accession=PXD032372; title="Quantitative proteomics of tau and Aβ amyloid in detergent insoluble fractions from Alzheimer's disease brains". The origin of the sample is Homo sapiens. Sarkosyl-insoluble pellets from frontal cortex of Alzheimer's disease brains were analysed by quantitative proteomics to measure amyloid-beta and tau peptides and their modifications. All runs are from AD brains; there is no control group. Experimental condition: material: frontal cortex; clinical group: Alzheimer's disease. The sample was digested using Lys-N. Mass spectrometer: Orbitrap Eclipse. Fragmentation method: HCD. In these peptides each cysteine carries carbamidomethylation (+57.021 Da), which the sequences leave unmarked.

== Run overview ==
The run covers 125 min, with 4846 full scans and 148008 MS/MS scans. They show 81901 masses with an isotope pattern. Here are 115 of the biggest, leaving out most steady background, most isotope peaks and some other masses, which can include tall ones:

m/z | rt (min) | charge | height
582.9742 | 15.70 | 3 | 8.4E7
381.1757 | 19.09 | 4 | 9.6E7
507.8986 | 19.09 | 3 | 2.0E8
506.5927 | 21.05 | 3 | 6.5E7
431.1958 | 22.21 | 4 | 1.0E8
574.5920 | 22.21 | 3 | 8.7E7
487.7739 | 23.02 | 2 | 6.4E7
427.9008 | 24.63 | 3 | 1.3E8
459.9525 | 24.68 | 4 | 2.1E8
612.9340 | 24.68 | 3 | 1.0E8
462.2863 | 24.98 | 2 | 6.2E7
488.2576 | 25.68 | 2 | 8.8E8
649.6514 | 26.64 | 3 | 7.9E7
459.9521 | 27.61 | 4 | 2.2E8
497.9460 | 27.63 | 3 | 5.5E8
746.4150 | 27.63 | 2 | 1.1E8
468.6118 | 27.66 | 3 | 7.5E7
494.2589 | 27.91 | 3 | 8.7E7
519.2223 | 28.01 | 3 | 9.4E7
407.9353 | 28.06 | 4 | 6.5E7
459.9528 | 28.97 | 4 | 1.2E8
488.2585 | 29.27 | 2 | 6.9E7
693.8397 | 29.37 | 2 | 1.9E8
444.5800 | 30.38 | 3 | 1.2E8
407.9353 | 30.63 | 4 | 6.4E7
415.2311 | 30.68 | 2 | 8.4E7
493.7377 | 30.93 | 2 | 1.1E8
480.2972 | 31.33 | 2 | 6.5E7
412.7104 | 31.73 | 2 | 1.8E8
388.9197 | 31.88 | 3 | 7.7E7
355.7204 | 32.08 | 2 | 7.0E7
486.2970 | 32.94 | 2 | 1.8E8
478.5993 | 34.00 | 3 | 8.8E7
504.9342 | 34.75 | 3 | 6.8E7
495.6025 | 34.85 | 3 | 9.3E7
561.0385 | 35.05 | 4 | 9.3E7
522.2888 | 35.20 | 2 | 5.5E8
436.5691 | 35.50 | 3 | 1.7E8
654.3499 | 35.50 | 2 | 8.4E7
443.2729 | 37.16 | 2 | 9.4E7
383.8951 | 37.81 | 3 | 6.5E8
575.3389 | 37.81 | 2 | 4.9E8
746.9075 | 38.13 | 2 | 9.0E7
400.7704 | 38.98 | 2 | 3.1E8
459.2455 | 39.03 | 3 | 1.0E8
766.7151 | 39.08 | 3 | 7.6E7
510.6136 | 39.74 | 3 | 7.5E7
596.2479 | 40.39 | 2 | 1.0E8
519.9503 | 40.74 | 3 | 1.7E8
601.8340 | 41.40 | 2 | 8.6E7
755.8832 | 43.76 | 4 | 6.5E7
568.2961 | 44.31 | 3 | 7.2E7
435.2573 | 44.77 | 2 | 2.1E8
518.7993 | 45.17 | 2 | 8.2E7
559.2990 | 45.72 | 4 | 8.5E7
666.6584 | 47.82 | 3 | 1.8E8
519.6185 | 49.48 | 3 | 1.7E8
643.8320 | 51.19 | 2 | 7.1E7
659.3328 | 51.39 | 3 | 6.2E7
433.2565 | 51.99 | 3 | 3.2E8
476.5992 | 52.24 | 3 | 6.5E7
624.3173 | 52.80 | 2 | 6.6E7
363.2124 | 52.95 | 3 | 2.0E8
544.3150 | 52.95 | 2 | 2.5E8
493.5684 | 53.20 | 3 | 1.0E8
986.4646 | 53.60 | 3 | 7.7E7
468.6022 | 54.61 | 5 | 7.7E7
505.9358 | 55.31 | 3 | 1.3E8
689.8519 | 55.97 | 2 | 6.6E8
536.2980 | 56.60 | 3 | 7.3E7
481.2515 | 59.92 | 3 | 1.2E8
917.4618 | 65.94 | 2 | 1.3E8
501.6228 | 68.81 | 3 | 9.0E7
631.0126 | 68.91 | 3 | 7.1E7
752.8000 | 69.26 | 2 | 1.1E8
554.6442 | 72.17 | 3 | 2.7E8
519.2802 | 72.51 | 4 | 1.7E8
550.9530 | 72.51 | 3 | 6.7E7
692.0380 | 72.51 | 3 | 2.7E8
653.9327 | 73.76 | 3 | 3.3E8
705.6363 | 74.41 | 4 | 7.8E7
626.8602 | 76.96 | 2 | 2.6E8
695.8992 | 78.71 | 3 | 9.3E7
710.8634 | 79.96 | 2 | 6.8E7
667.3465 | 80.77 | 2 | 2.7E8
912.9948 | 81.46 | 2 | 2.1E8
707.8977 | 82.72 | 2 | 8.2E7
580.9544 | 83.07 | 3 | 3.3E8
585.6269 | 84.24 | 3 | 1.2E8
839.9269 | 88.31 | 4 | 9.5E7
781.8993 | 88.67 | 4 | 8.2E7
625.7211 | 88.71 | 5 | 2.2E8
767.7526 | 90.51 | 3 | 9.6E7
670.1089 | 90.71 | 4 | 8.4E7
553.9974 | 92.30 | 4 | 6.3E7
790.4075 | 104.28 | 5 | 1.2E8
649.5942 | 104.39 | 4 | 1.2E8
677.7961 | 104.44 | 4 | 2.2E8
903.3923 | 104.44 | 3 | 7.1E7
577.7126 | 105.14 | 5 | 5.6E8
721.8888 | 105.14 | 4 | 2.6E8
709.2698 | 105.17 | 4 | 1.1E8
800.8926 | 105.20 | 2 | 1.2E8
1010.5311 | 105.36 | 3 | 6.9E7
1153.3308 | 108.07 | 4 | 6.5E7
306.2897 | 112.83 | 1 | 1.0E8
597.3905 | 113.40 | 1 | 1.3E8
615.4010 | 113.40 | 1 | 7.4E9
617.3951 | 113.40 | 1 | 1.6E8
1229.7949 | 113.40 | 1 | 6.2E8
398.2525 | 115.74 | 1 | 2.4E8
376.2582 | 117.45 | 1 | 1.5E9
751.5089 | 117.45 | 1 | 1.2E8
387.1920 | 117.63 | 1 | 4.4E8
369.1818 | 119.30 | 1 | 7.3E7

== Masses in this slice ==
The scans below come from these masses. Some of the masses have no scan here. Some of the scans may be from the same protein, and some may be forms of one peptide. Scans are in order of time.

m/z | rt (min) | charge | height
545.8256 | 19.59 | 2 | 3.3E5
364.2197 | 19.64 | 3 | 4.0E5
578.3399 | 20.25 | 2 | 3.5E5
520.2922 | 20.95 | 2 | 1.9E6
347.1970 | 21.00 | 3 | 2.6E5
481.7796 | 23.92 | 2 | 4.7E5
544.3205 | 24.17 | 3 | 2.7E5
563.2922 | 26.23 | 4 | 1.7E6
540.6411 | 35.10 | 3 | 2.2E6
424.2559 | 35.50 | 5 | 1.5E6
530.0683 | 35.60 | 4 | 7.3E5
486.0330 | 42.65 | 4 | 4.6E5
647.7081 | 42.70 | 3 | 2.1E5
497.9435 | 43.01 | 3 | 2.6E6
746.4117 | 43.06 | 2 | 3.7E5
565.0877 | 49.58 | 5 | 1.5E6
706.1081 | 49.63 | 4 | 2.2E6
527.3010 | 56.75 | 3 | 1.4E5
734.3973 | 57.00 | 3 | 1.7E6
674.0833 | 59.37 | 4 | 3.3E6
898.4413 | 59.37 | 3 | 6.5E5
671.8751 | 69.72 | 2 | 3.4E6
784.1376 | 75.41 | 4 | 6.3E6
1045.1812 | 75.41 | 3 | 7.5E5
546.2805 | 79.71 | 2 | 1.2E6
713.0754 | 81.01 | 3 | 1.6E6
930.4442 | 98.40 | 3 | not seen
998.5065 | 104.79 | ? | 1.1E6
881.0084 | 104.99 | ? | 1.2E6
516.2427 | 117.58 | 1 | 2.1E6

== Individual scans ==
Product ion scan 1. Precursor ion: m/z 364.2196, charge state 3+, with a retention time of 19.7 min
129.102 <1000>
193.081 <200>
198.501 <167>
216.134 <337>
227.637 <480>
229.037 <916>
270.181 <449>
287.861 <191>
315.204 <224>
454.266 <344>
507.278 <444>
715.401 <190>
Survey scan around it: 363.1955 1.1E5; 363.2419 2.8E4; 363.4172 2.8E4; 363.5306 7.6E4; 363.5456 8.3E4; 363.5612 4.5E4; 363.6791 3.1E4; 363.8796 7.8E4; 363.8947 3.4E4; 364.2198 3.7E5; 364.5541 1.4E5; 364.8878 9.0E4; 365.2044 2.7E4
Top hit: KKVDISKVSS
Assignment confidence: good
Next best: none in contention
Protein: Microtubule-associated protein 4 (MAP4, P27816)
Marked peaks: 129.102: b2++, 193.081: y2, 216.134: internal SK, 227.637: b4-NH3++, 315.204: internal SKV, 454.266: b4-NH3, 507.278: y5

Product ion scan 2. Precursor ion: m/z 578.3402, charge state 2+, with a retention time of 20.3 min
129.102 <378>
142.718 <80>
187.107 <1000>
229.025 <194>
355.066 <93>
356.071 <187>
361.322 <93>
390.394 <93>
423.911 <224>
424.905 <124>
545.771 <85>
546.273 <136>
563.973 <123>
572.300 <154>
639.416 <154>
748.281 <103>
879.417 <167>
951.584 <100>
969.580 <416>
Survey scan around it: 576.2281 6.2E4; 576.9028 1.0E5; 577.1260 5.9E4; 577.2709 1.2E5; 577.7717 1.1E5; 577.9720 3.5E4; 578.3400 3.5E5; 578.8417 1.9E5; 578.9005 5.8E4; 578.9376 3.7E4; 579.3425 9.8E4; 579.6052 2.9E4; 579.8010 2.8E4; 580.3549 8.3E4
Top hit: KTKPLATTQPA
Assignment confidence: tentative
Next best: none in contention
Protein: Microtubule-associated protein 4 (MAP4, P27816), if the peptide is right
Marked peaks: 187.107: y2, 639.416: b6, 969.580: b9

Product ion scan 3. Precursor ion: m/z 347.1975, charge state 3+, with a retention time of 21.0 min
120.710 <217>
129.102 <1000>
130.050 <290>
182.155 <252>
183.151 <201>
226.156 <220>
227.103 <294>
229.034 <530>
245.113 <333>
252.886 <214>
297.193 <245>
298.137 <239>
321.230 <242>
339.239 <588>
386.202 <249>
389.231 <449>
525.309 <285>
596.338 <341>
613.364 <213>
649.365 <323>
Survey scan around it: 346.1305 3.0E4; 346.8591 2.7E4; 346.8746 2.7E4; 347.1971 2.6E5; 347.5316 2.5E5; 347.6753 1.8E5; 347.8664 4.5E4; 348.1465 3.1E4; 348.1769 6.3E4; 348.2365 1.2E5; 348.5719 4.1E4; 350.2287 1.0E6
Top hit: KPIADAKAPE
Assignment confidence: firm
Next best: none in contention
Protein: Microtubule-associated protein 4 (MAP4, P27816)
Marked peaks: 130.050: y1-H2O, 226.156: b2, 227.103: y2-H2O, 245.113: y2, 297.193: internal KAP, 298.137: y3-H2O, 321.230: b3-H2O, 339.239: b3, 386.202: internal ADAK, 389.231: b8-H2O++, 525.309: b5, 596.338: b6

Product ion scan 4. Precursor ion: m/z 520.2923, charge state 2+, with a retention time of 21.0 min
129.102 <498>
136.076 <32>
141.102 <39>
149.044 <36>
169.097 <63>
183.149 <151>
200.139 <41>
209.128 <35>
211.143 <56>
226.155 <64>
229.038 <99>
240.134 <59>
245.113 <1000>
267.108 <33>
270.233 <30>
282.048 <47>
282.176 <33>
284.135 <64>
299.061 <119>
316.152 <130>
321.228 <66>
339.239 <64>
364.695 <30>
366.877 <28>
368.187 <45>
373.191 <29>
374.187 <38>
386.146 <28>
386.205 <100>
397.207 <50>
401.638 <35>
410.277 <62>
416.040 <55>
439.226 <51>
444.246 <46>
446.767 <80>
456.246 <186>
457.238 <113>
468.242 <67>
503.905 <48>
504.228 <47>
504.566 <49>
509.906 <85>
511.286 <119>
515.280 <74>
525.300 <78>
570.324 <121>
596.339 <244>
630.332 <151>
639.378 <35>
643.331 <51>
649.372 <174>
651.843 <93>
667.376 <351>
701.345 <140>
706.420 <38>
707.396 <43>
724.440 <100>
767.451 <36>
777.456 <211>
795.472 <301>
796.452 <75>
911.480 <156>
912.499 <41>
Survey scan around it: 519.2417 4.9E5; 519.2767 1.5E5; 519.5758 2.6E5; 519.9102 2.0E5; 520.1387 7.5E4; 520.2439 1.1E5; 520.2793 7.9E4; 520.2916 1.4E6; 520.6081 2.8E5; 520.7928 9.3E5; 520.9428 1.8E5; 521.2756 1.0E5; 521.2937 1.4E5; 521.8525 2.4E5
The same neutral mass as scan 3, in a different charge state and at about the same time. Recurring here: that scan's b2, b3, b5, b6 and y2.
Top hit: KPIADAKAPE
Assignment confidence: firm
Next best: none in contention
Protein: Microtubule-associated protein 4 (MAP4, P27816)
Marked peaks: 141.102: internal AP-CO, 169.097: internal AP, 183.149: internal PI-CO, 200.139: internal AK, 209.128: b2-NH3, 211.143: internal PI, 226.155: b2, 245.113: y2, 316.152: y3, 321.228: b3-H2O, 339.239: b3, 386.205: internal ADAK, 397.207: internal PIAD, 410.277: b4, 444.246: y4, 446.767: b9++, 456.246: y9++, 468.242: internal PIADA, 511.286: p-H2O++, 515.280: y5, 525.300: b5, 596.339: b6, 701.345: y7, 706.420: b7-H2O, 724.440: b7, 777.456: b8-H2O, 795.472: b8, 911.480: y9

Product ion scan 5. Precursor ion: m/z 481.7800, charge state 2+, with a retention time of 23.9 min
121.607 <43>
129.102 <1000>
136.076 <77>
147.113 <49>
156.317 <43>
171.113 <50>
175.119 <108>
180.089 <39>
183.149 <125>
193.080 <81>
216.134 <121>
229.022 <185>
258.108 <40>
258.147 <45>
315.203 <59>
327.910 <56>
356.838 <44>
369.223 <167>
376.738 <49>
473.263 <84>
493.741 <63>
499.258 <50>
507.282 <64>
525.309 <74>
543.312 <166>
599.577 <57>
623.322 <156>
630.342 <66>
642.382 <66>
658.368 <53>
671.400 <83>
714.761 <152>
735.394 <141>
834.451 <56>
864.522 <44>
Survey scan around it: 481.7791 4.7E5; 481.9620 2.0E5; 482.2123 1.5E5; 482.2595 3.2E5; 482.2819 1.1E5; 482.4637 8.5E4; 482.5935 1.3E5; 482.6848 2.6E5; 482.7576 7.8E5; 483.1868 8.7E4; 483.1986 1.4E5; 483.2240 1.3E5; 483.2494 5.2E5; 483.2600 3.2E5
Top hit: KVDISKVSS
Assignment confidence: firm
Next best: none in contention
Protein: Microtubule-associated protein 4 (MAP4, P27816)
Marked peaks: 193.080: y2, 315.203: a3, 376.738: b7-H2O++, 473.263: p-NH3++, 507.282: y5, 525.309: b5-H2O, 543.312: b5, 671.400: b6, 735.394: y7, 834.451: y8

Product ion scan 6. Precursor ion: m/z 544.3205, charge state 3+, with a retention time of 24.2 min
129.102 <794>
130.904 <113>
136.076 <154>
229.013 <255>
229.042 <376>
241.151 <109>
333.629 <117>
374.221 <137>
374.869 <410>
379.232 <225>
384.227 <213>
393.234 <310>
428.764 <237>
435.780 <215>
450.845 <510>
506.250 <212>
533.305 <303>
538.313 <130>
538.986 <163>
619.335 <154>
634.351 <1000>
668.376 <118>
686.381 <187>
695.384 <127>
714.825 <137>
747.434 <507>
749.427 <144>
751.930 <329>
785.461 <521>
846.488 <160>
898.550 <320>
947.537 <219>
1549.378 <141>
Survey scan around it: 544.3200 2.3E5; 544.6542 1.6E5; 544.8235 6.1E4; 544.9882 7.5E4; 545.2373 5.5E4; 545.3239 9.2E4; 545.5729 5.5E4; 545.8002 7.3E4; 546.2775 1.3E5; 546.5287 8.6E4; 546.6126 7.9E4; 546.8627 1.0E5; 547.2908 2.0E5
Top hit: KLQDKATVLTTERK
Assignment confidence: firm
Next best: none in contention
Protein: Pre-mRNA-processing factor 19 (PRPF19, Q9UMS4)
Marked peaks: 129.102: y1-H2O, 374.221: y6++, 384.227: b7-H2O++, 393.234: b7++, 533.305: y4, 538.313: p-H2O+++, 634.351: y5, 686.381: y12-H2O++, 695.384: y12++, 747.434: y6, 751.930: y13++, 785.461: b7, 846.488: y7, 947.537: y8

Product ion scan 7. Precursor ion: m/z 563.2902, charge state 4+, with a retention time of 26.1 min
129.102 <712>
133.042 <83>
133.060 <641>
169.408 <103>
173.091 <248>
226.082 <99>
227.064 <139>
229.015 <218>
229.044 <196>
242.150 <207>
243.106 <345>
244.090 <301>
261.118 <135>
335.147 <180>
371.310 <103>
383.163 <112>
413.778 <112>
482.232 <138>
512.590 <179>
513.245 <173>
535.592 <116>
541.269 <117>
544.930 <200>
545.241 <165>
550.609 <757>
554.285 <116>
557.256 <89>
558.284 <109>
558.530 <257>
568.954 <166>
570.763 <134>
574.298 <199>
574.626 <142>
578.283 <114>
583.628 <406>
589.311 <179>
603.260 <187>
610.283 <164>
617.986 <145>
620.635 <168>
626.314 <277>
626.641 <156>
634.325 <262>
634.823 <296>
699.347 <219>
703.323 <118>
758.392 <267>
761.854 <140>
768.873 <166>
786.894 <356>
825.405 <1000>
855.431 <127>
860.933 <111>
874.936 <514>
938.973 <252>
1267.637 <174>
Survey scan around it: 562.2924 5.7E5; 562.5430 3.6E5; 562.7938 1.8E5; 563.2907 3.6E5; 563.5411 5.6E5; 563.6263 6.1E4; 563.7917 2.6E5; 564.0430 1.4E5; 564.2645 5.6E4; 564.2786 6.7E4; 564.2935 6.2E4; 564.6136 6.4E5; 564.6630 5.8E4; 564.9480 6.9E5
Top hit: KCGSKDNIKHVPGGGNVQIQN
Assignment confidence: good
Next best: none in contention
Protein: Microtubule-associated protein 4 (MAP4, P27816)
Marked peaks: 133.042: Imm-C(cam), 133.060: y1, 243.106: y2-H2O, 244.090: y2-NH3, 261.118: y2, 383.163: internal PGGGN, 482.232: internal PGGGNV, 512.590: b15+++, 550.609: b16+++, 583.628: b17+++, 626.314: b18+++, 634.325: b11++, 634.823: b11++ isotope, 825.405: b16++, 874.936: b17++, 938.973: b18++, 1267.637: b11

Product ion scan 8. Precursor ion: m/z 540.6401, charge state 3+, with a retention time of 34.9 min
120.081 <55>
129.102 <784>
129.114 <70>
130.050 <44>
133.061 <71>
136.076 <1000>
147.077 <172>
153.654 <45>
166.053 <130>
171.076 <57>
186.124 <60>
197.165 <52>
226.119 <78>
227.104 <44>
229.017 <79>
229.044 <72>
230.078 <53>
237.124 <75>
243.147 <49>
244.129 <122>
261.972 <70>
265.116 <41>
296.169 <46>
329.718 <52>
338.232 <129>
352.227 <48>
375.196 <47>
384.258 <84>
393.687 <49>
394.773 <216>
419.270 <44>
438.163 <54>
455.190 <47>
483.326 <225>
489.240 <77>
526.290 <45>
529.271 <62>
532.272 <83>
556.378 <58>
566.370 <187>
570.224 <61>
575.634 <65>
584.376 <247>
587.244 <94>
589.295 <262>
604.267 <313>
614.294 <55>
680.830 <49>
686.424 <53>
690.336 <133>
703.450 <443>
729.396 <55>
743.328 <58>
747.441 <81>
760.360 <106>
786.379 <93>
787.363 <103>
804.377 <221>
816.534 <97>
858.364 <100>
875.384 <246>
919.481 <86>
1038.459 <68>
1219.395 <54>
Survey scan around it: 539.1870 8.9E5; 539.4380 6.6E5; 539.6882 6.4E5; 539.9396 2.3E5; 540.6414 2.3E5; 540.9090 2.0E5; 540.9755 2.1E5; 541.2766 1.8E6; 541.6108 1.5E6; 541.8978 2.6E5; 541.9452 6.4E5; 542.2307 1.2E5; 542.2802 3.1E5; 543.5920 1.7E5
Top hit: KKILGYINTGKQEGA
Assignment confidence: firm
Next best: none in contention
Protein: Aldehyde dehydrogenase, mitochondrial (ALDH2, P05091)
Marked peaks: 129.102: b2++, 136.076: Imm-Y, 147.077: y2, 186.124: internal GK, 352.227: b6++, 393.687: y8-H2O++, 532.272: y5, 589.295: y6, 686.424: b6-NH3, 690.336: y7, 703.450: b6, 786.379: y8-H2O, 787.363: y8-NH3, 804.377: y8, 816.534: b7

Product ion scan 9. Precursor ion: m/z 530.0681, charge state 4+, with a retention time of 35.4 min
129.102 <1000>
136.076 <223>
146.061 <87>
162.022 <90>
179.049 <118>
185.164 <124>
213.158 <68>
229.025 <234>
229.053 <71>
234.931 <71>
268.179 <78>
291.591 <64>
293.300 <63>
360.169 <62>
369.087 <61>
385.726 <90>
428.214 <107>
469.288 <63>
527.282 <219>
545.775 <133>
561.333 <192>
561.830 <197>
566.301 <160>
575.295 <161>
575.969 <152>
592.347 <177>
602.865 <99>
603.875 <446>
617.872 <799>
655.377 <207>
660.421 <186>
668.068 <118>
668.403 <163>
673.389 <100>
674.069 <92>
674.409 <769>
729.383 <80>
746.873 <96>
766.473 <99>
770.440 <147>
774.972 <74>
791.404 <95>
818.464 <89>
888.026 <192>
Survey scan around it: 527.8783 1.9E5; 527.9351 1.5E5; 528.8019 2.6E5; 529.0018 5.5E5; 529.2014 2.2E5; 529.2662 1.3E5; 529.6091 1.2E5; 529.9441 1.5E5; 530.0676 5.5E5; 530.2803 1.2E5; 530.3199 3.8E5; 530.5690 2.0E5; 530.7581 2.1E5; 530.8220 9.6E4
Top hit: KRPAVASARPSILPSKDVKP
Assignment confidence: good
Next best: none in contention
Protein: Microtubule-associated protein 4 (MAP4, P27816)
Marked peaks: 268.179: b2-NH3, 385.726: y7++, 428.214: internal PSKD, 469.288: b9++, 527.282: internal PSKDV, 561.333: b11++, 561.830: b11++ isotope, 592.347: b17+++, 617.872: b12++, 655.377: y6-H2O, 668.068: b19+++, 668.403: b19+++ isotope, 673.389: y6, 674.409: b13++, 770.440: y7, 888.026: b17++

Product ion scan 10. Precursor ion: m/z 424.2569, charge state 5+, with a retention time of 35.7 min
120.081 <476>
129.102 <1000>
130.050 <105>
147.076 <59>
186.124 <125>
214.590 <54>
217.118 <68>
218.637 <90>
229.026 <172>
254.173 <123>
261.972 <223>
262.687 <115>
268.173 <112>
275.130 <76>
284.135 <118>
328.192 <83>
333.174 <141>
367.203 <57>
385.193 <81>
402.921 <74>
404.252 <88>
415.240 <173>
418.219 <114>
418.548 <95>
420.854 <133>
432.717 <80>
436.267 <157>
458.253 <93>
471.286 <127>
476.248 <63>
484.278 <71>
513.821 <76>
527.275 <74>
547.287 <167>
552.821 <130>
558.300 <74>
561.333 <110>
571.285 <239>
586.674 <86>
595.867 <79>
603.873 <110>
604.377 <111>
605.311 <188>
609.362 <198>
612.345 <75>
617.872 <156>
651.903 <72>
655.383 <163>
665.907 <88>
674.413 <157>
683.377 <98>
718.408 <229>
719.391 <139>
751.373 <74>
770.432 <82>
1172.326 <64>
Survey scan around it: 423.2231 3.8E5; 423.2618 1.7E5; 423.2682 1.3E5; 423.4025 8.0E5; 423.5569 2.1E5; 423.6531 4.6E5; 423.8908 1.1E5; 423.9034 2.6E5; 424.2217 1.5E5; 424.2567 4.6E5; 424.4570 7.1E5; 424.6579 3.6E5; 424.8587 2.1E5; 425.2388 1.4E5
Same neutral mass as scan 9, in a different charge state and at about the same time. Recurring here: scan 9's b11++, b12++, b13++ and y7.
Top hit: KRPAVASARPSILPSKDVKP
Assignment confidence: tentative
Next best: none in contention
Protein: Microtubule-associated protein 4 (MAP4, P27816), if the peptide is right
Marked peaks: 218.637: b4-NH3++, 268.173: b2-NH3, 328.192: y6-H2O++, 420.854: p-NH3^5, 436.267: b4-NH3, 458.253: y4, 552.821: b11-NH3++, 561.333: b11++, 609.362: b12-NH3++, 617.872: b12++, 655.383: y6-H2O, 665.907: b13-NH3++, 674.413: b13++, 770.432: y7

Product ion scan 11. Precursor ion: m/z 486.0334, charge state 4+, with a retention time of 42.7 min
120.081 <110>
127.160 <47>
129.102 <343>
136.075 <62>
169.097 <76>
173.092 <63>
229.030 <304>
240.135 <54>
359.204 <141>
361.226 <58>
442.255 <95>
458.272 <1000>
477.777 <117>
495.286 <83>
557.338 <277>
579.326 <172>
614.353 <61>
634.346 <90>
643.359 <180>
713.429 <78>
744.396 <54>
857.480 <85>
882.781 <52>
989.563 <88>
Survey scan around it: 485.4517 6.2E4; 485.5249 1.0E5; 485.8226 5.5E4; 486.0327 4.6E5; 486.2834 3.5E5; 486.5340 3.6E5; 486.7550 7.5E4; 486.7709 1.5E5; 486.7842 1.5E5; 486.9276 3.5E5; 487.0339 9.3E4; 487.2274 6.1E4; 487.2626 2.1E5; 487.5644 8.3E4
Top hit: KKTTTLSGTAPAAGVVPSRV
Assignment confidence: good
Next best: none in contention
Protein: Microtubule-associated protein 4 (MAP4, P27816)
Marked peaks: 129.102: b2++, 169.097: internal AP, 173.092: internal TA, 240.135: internal APA, 458.272: y4, 495.286: b10++, 557.338: y5, 579.326: b12++, 634.346: b14-H2O++, 643.359: b14++, 713.429: y7, 989.563: b10

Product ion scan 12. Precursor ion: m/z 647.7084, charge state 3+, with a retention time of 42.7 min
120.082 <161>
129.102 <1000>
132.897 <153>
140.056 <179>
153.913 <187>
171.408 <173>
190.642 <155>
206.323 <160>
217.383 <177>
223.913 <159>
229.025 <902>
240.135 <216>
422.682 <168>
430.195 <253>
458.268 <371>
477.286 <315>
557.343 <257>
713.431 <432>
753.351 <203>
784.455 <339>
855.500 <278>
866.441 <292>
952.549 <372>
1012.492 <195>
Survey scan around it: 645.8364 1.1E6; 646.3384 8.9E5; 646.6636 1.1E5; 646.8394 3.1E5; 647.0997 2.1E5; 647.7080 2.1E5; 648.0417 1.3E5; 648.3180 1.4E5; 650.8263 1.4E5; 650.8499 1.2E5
Same neutral mass as scan 11, at another charge and at about the same time. Shared peaks include scan 11's b2++, y4, y5 and y7.
Top hit: KKTTTLSGTAPAAGVVPSRV
Assignment confidence: good
Next best: none in contention
Protein: Microtubule-associated protein 4 (MAP4, P27816)
Marked peaks: 129.102: b2++, 240.135: internal APA, 458.268: y4, 557.343: y5, 713.431: y7, 784.455: y8, 855.500: y9, 952.549: y10

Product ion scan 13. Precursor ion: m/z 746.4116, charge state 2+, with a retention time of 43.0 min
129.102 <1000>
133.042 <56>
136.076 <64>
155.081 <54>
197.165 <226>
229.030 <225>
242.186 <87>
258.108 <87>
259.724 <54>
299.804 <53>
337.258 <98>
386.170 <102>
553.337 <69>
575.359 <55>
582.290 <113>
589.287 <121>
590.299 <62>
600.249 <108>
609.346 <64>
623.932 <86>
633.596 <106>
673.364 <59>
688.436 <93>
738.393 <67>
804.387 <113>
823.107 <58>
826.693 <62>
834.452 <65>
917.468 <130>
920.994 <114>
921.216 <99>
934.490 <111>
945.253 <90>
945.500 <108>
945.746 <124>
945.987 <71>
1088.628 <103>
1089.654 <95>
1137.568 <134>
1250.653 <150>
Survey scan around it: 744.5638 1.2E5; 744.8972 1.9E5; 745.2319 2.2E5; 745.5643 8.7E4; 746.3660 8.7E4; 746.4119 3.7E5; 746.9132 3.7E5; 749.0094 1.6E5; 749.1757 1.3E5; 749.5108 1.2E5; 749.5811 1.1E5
Against scan 8, the neutral mass is about 128.09 Da lighter. Recurring here: scan 8's y6 and y8. Moved by the same mass: scan 8's b6 to 575.359 (b5 here), b7 to 688.436 (b6 here).
Top hit: KILGYINTGKQEGA
Assignment confidence: firm
Next best: none in contention
Protein: Aldehyde dehydrogenase, mitochondrial (ALDH2, P05091)
Marked peaks: 136.076: Imm-Y, 242.186: b2, 258.108: y3-H2O, 337.258: b3-H2O, 386.170: y4-H2O, 575.359: b5, 589.287: y6, 673.364: b12++, 688.436: b6, 804.387: y8, 917.468: y9, 1088.628: b10, 1137.568: y11, 1250.653: y12

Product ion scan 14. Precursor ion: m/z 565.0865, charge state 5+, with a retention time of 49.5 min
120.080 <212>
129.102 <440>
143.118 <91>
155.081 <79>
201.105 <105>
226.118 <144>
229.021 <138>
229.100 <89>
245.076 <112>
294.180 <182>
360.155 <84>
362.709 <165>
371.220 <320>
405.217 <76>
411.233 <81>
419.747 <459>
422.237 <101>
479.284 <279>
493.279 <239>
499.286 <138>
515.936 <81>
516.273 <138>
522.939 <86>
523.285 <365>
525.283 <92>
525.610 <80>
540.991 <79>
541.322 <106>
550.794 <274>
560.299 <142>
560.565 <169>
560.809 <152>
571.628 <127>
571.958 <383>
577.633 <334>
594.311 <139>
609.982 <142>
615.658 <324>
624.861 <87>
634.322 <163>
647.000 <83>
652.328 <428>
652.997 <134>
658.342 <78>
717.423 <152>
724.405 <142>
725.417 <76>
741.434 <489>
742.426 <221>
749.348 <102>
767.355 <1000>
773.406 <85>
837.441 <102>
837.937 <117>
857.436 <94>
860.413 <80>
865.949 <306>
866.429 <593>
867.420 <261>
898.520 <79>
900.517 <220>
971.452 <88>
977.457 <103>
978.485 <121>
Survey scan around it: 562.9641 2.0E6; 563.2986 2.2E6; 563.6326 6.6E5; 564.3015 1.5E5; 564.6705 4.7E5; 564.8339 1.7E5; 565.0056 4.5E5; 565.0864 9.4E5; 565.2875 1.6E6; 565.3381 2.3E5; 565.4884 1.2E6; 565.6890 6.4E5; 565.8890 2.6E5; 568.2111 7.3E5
Top hit: KSRVVGNPFDSKTEQGPQVDETQFK
Assignment confidence: firm
Next best: none in contention
Protein: Aldehyde dehydrogenase, mitochondrial (ALDH2, P05091)
Marked peaks: 120.080: Imm-F, 129.102: y1-H2O, 155.081: internal GP, 226.118: internal PQ, 245.076: internal DE, 294.180: y2, 360.155: internal PFD, 362.709: b7-NH3++, 371.220: b7++, 405.217: y3-NH3, 411.233: b8-NH3++, 419.747: b8++, 422.237: y3, 493.279: b9++, 515.936: b14+++, 516.273: b14+++ isotope, 523.285: y4, 550.794: b10++, 577.633: b16+++, 594.311: b11++, 609.982: b17+++, 634.322: y5-H2O, 652.328: y5, 724.405: b7-NH3, 741.434: b7, 749.348: y6-H2O, 767.355: y6, 773.406: b14++, 837.441: b15++, 837.937: b15++ isotope, 857.436: b16-NH3++, 865.949: b16++, 866.429: y7, 977.457: y8-NH3, 978.485: b18++

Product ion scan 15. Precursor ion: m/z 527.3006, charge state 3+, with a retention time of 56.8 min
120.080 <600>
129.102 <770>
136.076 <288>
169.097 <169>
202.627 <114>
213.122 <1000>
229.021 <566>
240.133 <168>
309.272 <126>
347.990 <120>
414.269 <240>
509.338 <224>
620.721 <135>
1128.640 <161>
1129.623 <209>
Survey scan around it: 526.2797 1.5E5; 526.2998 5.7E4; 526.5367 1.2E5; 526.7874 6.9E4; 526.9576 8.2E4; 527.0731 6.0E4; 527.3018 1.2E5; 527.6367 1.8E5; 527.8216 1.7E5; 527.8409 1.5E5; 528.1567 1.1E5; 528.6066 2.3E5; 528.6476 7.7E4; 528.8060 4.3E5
Top hit: KKPM[Oxidation]SLASGLVPAAPP
Assignment confidence: tentative
Next best: none in contention
Protein: Microtubule-associated protein 4 (MAP4, P27816), if the peptide is right
Marked peaks: 129.102: b2++, 213.122: y2, 240.133: internal PAA, 1128.640: b11

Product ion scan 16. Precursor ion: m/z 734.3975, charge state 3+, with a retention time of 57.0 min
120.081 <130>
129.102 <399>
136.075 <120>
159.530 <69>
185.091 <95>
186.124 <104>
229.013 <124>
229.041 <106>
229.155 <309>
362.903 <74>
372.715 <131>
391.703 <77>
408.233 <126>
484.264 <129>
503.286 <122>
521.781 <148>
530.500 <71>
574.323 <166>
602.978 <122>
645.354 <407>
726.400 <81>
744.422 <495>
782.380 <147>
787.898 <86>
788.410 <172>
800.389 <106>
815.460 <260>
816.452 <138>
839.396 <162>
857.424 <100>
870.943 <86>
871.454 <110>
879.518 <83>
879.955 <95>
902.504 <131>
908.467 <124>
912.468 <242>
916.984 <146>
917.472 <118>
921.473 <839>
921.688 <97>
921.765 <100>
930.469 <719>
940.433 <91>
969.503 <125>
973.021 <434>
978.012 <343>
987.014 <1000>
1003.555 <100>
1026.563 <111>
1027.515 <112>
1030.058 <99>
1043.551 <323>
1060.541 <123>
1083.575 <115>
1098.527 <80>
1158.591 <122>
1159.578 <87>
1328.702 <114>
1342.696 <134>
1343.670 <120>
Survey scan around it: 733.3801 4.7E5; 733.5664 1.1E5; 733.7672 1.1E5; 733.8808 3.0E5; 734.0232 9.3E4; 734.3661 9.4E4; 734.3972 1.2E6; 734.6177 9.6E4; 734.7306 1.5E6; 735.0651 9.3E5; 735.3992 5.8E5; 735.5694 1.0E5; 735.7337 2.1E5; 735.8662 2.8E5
Top hit: KTTTAAAVASTGPSSRSPSTLLP
Assignment confidence: firm
Next best: none in contention
Protein: Microtubule-associated protein 4 (MAP4, P27816)
Marked peaks: 185.091: internal PS, 229.155: y2, 372.715: b8++, 408.233: b9++, 503.286: b5, 521.781: b12-H2O++, 574.323: b6, 645.354: b7, 744.422: b8, 787.898: b17++, 815.460: b9, 870.943: b19-H2O++, 871.454: b19-NH3++, 879.955: b19++, 902.504: b10, 921.473: b20-H2O++, 930.469: b20++, 978.012: b21-H2O++, 987.014: b21++, 1003.555: b11, 1026.563: y10-H2O, 1043.551: b22++

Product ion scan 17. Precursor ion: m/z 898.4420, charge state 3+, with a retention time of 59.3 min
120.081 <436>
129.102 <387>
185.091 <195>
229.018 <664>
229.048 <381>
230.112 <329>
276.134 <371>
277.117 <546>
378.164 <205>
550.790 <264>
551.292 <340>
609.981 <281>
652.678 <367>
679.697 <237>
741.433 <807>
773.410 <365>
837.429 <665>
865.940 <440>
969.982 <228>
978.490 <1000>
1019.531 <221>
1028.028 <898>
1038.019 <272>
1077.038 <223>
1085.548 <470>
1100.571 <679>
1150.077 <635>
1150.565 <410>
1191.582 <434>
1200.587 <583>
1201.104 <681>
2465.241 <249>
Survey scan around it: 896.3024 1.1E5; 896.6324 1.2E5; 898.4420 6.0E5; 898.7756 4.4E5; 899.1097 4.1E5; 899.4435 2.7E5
Compared with scan 14, this peptide measures about 128.09 Da lighter. Recurring here: scan 14's b7, b10++, b14++, b15++, b16++ and b18++.
Top hit: KSRVVGNPFDSKTEQGPQVDETQF
Assignment confidence: good
Next best: none in contention
Protein: Aldehyde dehydrogenase, mitochondrial (ALDH2, P05091)
Marked peaks: 120.081: Imm-F, 230.112: internal TQ, 276.134: y2-H2O, 277.117: y2-NH3, 378.164: y3-NH3, 550.790: b10++, 551.292: b10++ isotope, 741.433: b7, 773.410: b14++, 837.429: b15++, 865.940: b16++, 969.982: b18-NH3++, 978.490: b18++, 1019.531: b19-NH3++, 1028.028: b19++, 1077.038: b20-NH3++, 1085.548: b20++, 1100.571: b10, 1150.077: b21++, 1191.582: b22-H2O++, 1200.587: b22++

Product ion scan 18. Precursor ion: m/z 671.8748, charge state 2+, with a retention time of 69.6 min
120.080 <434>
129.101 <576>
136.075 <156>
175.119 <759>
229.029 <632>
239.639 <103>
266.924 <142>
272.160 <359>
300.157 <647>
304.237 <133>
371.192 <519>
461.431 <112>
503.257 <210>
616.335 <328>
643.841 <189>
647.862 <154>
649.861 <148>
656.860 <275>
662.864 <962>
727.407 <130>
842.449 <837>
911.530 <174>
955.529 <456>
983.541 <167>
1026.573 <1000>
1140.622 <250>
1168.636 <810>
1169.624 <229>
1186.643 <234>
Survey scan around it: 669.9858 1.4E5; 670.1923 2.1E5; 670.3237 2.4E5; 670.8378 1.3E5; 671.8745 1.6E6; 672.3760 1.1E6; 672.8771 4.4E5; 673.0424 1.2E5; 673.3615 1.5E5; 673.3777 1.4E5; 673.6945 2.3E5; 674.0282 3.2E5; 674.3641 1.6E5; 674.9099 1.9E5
Top hit: [Acetyl]-SGIALSRLAQER
Assignment confidence: firm
Next best: none in contention
Protein: SUMO-conjugating enzyme UBC9 (UBE2I, P63279)
Marked peaks: 175.119: y1, 272.160: a3, 300.157: b3, 371.192: b4, 503.257: y4, 616.335: y5, 662.864: p-H2O++, 727.407: b7, 842.449: y7-NH3, 911.530: b9, 955.529: y8-NH3, 1026.573: y9-NH3, 1168.636: b11

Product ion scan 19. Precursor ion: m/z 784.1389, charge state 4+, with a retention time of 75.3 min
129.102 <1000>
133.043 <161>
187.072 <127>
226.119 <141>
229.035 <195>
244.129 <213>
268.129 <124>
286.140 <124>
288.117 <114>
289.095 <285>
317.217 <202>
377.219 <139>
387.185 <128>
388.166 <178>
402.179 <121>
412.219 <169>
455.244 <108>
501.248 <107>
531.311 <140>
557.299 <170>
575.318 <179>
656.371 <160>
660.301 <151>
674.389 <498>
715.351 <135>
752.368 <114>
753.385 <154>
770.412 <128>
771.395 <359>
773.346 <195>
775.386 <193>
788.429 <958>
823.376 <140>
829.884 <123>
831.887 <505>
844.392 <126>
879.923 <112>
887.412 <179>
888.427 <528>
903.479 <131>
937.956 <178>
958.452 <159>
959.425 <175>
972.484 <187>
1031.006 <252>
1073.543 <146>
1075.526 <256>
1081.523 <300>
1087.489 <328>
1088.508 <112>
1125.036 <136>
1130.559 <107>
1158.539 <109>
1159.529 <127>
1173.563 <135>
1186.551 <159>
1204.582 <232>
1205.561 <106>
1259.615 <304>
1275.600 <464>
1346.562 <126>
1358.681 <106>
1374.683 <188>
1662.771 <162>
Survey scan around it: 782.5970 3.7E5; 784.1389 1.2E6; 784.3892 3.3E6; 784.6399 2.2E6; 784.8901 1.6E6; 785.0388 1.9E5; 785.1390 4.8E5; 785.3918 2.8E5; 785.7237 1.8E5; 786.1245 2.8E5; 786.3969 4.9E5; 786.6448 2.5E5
Top hit: KTFPTVNPSTGEVICQVAEGDKEDVDKAV
Assignment confidence: firm
Next best: none in contention
Protein: Aldehyde dehydrogenase, mitochondrial (ALDH2, P05091)
Marked peaks: 133.043: Imm-C(cam), 187.072: internal GE, 244.129: internal DK, 268.129: internal PST-H2O, 286.140: internal PST, 288.117: internal TGE, 289.095: internal CQ, 317.217: y3, 377.219: b3, 387.185: internal TGEV, 388.166: internal CQV, 402.179: internal ICQ, 412.219: internal PTVN, 501.248: y9-NH3++, 531.311: y5, 557.299: b5-H2O, 575.318: b5, 656.371: b6-H2O, 674.389: b6, 770.412: b7-H2O, 771.395: b7-NH3, 775.386: y7, 788.429: b7, 823.376: y15-NH3++, 831.887: y15++, 879.923: y16-NH3++, 887.412: y25+++, 888.427: y16++, 903.479: y8, 937.956: y17++, 1031.006: y19++, 1073.543: b10, 1075.526: y10, 1081.523: y20++, 1125.036: y21++, 1173.563: y22++, 1186.551: y11-H2O, 1204.582: y11, 1259.615: b12, 1275.600: y12, 1358.681: b13, 1374.683: y13, 1662.771: y15

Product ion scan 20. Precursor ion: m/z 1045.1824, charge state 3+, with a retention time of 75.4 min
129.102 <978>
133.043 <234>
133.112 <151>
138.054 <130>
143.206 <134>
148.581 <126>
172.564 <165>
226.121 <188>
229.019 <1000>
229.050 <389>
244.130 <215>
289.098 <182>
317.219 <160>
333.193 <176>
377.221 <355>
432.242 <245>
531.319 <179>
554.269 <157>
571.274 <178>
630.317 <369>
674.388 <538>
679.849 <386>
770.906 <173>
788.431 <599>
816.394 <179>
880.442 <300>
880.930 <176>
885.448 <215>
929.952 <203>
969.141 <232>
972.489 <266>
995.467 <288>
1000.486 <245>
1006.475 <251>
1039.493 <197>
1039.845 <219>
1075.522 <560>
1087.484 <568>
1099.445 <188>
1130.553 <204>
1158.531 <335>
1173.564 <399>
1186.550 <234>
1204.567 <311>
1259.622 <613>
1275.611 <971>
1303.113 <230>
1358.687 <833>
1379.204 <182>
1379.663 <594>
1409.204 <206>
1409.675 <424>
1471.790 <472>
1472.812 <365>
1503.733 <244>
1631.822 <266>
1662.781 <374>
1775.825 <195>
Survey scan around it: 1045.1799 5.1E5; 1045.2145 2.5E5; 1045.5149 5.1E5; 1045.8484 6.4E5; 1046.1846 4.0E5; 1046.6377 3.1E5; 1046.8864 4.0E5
The same neutral mass as scan 19, at another charge and at about the same time. Recurring here: that scan's b13, y3, y5, y10, y11, y12, y15 and y22++.
Top hit: KTFPTVNPSTGEVICQVAEGDKEDVDKAV
Assignment confidence: firm
Next best: none in contention
Protein: Aldehyde dehydrogenase, mitochondrial (ALDH2, P05091)
Marked peaks: 133.043: Imm-C(cam), 244.130: internal DK, 289.098: internal CQ, 317.219: y3, 377.221: b3, 432.242: y4, 531.319: y5, 571.274: internal PSTGEV, 630.317: b12++, 674.388: b6, 679.849: b13++, 788.431: b7, 816.394: b15++, 880.442: b16++, 1000.486: y9-H2O, 1039.493: p-NH3+++, 1075.522: y10, 1173.564: y22++, 1186.550: y11-H2O, 1204.567: y11, 1259.622: b12, 1275.611: y12, 1358.687: b13, 1471.790: b14, 1631.822: b15, 1662.781: y15, 1775.825: y16

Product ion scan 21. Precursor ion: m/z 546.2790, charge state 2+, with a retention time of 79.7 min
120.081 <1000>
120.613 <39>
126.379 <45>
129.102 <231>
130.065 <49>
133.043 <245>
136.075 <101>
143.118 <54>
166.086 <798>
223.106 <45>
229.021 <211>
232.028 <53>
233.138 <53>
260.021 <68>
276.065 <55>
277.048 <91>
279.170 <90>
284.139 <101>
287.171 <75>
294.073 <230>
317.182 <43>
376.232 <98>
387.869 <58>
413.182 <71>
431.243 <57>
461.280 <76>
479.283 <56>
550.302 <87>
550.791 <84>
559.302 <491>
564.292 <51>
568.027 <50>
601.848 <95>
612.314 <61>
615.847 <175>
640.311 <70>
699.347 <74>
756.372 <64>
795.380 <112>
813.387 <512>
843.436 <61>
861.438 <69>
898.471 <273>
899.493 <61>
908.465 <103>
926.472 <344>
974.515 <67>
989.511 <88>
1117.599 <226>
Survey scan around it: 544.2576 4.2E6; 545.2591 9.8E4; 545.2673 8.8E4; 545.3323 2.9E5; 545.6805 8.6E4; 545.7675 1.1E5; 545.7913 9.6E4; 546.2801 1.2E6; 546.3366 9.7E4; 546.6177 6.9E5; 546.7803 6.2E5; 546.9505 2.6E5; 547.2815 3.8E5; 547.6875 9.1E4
Top hit: KGTPWEGGLF
Assignment confidence: firm
Next best: none in contention
Protein: SUMO-conjugating enzyme UBC9 (UBE2I, P63279)
Marked peaks: 120.081: Imm-F, 166.086: y1, 279.170: y2, 284.139: internal PW, 287.171: b3, 413.182: internal PWE, 640.311: internal PWEGGL, 699.347: b6, 756.372: b7, 795.380: b8-H2O, 813.387: b8, 898.471: a9, 908.465: b9-H2O, 926.472: b9

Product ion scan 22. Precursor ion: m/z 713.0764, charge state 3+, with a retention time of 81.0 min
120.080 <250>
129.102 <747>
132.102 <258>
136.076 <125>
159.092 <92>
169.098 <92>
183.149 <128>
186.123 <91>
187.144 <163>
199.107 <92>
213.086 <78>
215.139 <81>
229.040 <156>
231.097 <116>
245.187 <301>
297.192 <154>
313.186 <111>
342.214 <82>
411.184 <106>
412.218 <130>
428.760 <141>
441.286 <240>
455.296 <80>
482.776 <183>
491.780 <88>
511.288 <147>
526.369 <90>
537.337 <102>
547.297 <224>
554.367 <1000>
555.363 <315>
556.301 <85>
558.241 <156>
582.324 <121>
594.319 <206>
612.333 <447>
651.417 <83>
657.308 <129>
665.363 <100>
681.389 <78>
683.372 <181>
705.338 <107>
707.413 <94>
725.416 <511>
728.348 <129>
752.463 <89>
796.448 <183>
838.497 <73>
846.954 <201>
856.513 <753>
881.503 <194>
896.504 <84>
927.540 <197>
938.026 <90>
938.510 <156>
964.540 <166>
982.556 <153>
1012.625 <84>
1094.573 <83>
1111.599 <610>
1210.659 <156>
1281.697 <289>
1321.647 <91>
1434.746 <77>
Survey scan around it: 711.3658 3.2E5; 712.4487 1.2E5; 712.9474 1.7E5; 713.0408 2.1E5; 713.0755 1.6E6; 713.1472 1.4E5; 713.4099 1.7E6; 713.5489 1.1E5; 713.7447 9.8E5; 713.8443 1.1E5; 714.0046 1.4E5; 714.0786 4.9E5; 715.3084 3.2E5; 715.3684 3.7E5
Top hit: KNVVLPTETEVAPAKDVTLL
Assignment confidence: firm
Next best: none in contention
Protein: Microtubule-associated protein 4 (MAP4, P27816)
Marked peaks: 132.102: y1, 169.098: internal AP, 187.144: internal TL-CO, 199.107: internal PT, 213.086: internal TE-H2O, 215.139: internal TL, 231.097: internal TE, 245.187: y2, 297.192: internal PAK, 313.186: internal NVV, 342.214: b3, 412.218: internal PAKD, 428.760: y8++, 441.286: b4, 482.776: b9-H2O++, 491.780: b9++, 511.288: internal PAKDV, 526.369: a5, 537.337: b5-NH3, 547.297: b10-H2O++, 554.367: b5, 556.301: b10++, 558.241: internal PTETE, 612.333: internal PAKDVT, 651.417: b6, 657.308: internal PTETEV, 752.463: b7, 838.497: y8-H2O, 846.954: b16++, 856.513: y8, 881.503: b8, 896.504: b17++, 927.540: y9, 938.026: b18-H2O++, 938.510: b18-NH3++, 964.540: b9-H2O, 982.556: b9, 1094.573: b10-NH3, 1111.599: b10, 1210.659: b11, 1281.697: b12

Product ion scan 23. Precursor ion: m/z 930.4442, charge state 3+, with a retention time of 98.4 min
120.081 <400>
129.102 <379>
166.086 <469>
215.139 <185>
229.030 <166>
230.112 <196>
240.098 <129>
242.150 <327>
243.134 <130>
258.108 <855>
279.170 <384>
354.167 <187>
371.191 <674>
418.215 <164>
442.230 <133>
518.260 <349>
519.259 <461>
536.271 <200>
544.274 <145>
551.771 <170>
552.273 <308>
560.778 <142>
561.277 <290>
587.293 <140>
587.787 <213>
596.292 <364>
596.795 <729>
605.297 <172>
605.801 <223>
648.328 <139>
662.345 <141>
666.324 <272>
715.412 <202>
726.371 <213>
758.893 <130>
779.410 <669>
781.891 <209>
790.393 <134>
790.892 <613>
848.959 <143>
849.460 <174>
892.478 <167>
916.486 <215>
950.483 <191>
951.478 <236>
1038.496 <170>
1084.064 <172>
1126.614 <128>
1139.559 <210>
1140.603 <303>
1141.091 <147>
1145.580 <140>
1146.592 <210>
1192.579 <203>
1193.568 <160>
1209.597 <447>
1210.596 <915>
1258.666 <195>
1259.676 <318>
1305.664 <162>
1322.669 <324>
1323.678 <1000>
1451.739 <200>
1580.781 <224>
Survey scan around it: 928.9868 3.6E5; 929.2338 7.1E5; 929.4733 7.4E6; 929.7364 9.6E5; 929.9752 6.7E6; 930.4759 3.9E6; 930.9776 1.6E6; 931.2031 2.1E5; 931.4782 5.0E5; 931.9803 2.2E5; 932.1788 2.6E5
Top hit: KEYLQDRM[Oxidation]EETKELITEKMEET
Assignment confidence: speculative
Next best: LTHDGRYTCTAANSLGRSEASVYLF (speculative)
Different peptides fit this precursor.
Protein: Protein FAM210A (FAM210A, Q96ND0), if the peptide is right
Marked peaks for the leading candidate: 662.345: b5, 726.371: y12++, 781.891: y13-H2O++, 790.892: y13++, 1141.091: b18++, 1451.739: y12, 1580.781: y13

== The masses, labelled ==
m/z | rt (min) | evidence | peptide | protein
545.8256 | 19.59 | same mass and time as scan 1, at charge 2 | KKVDISKVSS | MAP4
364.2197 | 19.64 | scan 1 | KKVDISKVSS | MAP4
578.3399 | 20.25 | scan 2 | KTKPLATTQPA (uncertain) | MAP4, if the peptide is right
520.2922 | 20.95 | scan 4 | KPIADAKAPE | MAP4
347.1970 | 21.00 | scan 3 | KPIADAKAPE | MAP4
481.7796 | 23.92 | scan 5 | KVDISKVSS | MAP4
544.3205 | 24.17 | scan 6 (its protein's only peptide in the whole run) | KLQDKATVLTTERK | PRPF19 (rests on one peptide)
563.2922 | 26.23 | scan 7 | KCGSKDNIKHVPGGGNVQIQN | MAP4
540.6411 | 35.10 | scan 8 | KKILGYINTGKQEGA | ALDH2
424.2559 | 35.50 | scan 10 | KRPAVASARPSILPSKDVKP (uncertain) | MAP4, if the peptide is right
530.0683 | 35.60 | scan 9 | KRPAVASARPSILPSKDVKP | MAP4
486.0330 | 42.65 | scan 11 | KKTTTLSGTAPAAGVVPSRV | MAP4
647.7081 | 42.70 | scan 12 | KKTTTLSGTAPAAGVVPSRV | MAP4
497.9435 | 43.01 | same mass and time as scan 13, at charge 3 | KILGYINTGKQEGA | ALDH2
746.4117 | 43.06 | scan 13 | KILGYINTGKQEGA | ALDH2
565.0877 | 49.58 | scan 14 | KSRVVGNPFDSKTEQGPQVDETQFK | ALDH2
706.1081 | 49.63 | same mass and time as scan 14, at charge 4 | KSRVVGNPFDSKTEQGPQVDETQFK | ALDH2
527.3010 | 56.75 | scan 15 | KKPM[Oxidation]SLASGLVPAAPP (uncertain) | MAP4, if the peptide is right
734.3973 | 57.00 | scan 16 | KTTTAAAVASTGPSSRSPSTLLP | MAP4
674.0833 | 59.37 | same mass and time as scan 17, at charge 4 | KSRVVGNPFDSKTEQGPQVDETQF | ALDH2
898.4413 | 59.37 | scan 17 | KSRVVGNPFDSKTEQGPQVDETQF | ALDH2
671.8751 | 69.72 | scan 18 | [Acetyl]-SGIALSRLAQER | UBE2I
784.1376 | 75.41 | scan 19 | KTFPTVNPSTGEVICQVAEGDKEDVDKAV | ALDH2
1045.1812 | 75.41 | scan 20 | KTFPTVNPSTGEVICQVAEGDKEDVDKAV | ALDH2
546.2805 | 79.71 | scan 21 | KGTPWEGGLF | UBE2I
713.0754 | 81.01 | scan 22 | KNVVLPTETEVAPAKDVTLL | MAP4
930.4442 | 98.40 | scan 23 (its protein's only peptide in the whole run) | KEYLQDRM[Oxidation]EETKELITEKMEET (only a guess) | FAM210A, if the peptide is right (rests on one peptide)
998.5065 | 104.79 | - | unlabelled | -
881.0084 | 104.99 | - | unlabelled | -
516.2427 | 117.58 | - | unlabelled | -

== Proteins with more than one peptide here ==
- Scans 1, 3, 4, 5, 7, 9, 11, 12, 16 and 22: 8 peptides of Microtubule-associated protein 4 (MAP4, P27816). These scans cover residues 332-351, 754-783, 809-831, 870-889 and 1007-1037 of its 1152 residues. Scans 2, 10 and 15 may belong here too.
- Scans 8, 13, 14, 17, 19 and 20: 5 peptides of Aldehyde dehydrogenase, mitochondrial (ALDH2, P05091). These scans cover residues 52-80 and 344-382 of its 517 residues.
- Scans 18 and 21: 2 peptides of SUMO-conjugating enzyme UBC9 (UBE2I, P63279). These scans cover residues 2-13 and 49-58 of its 158 residues.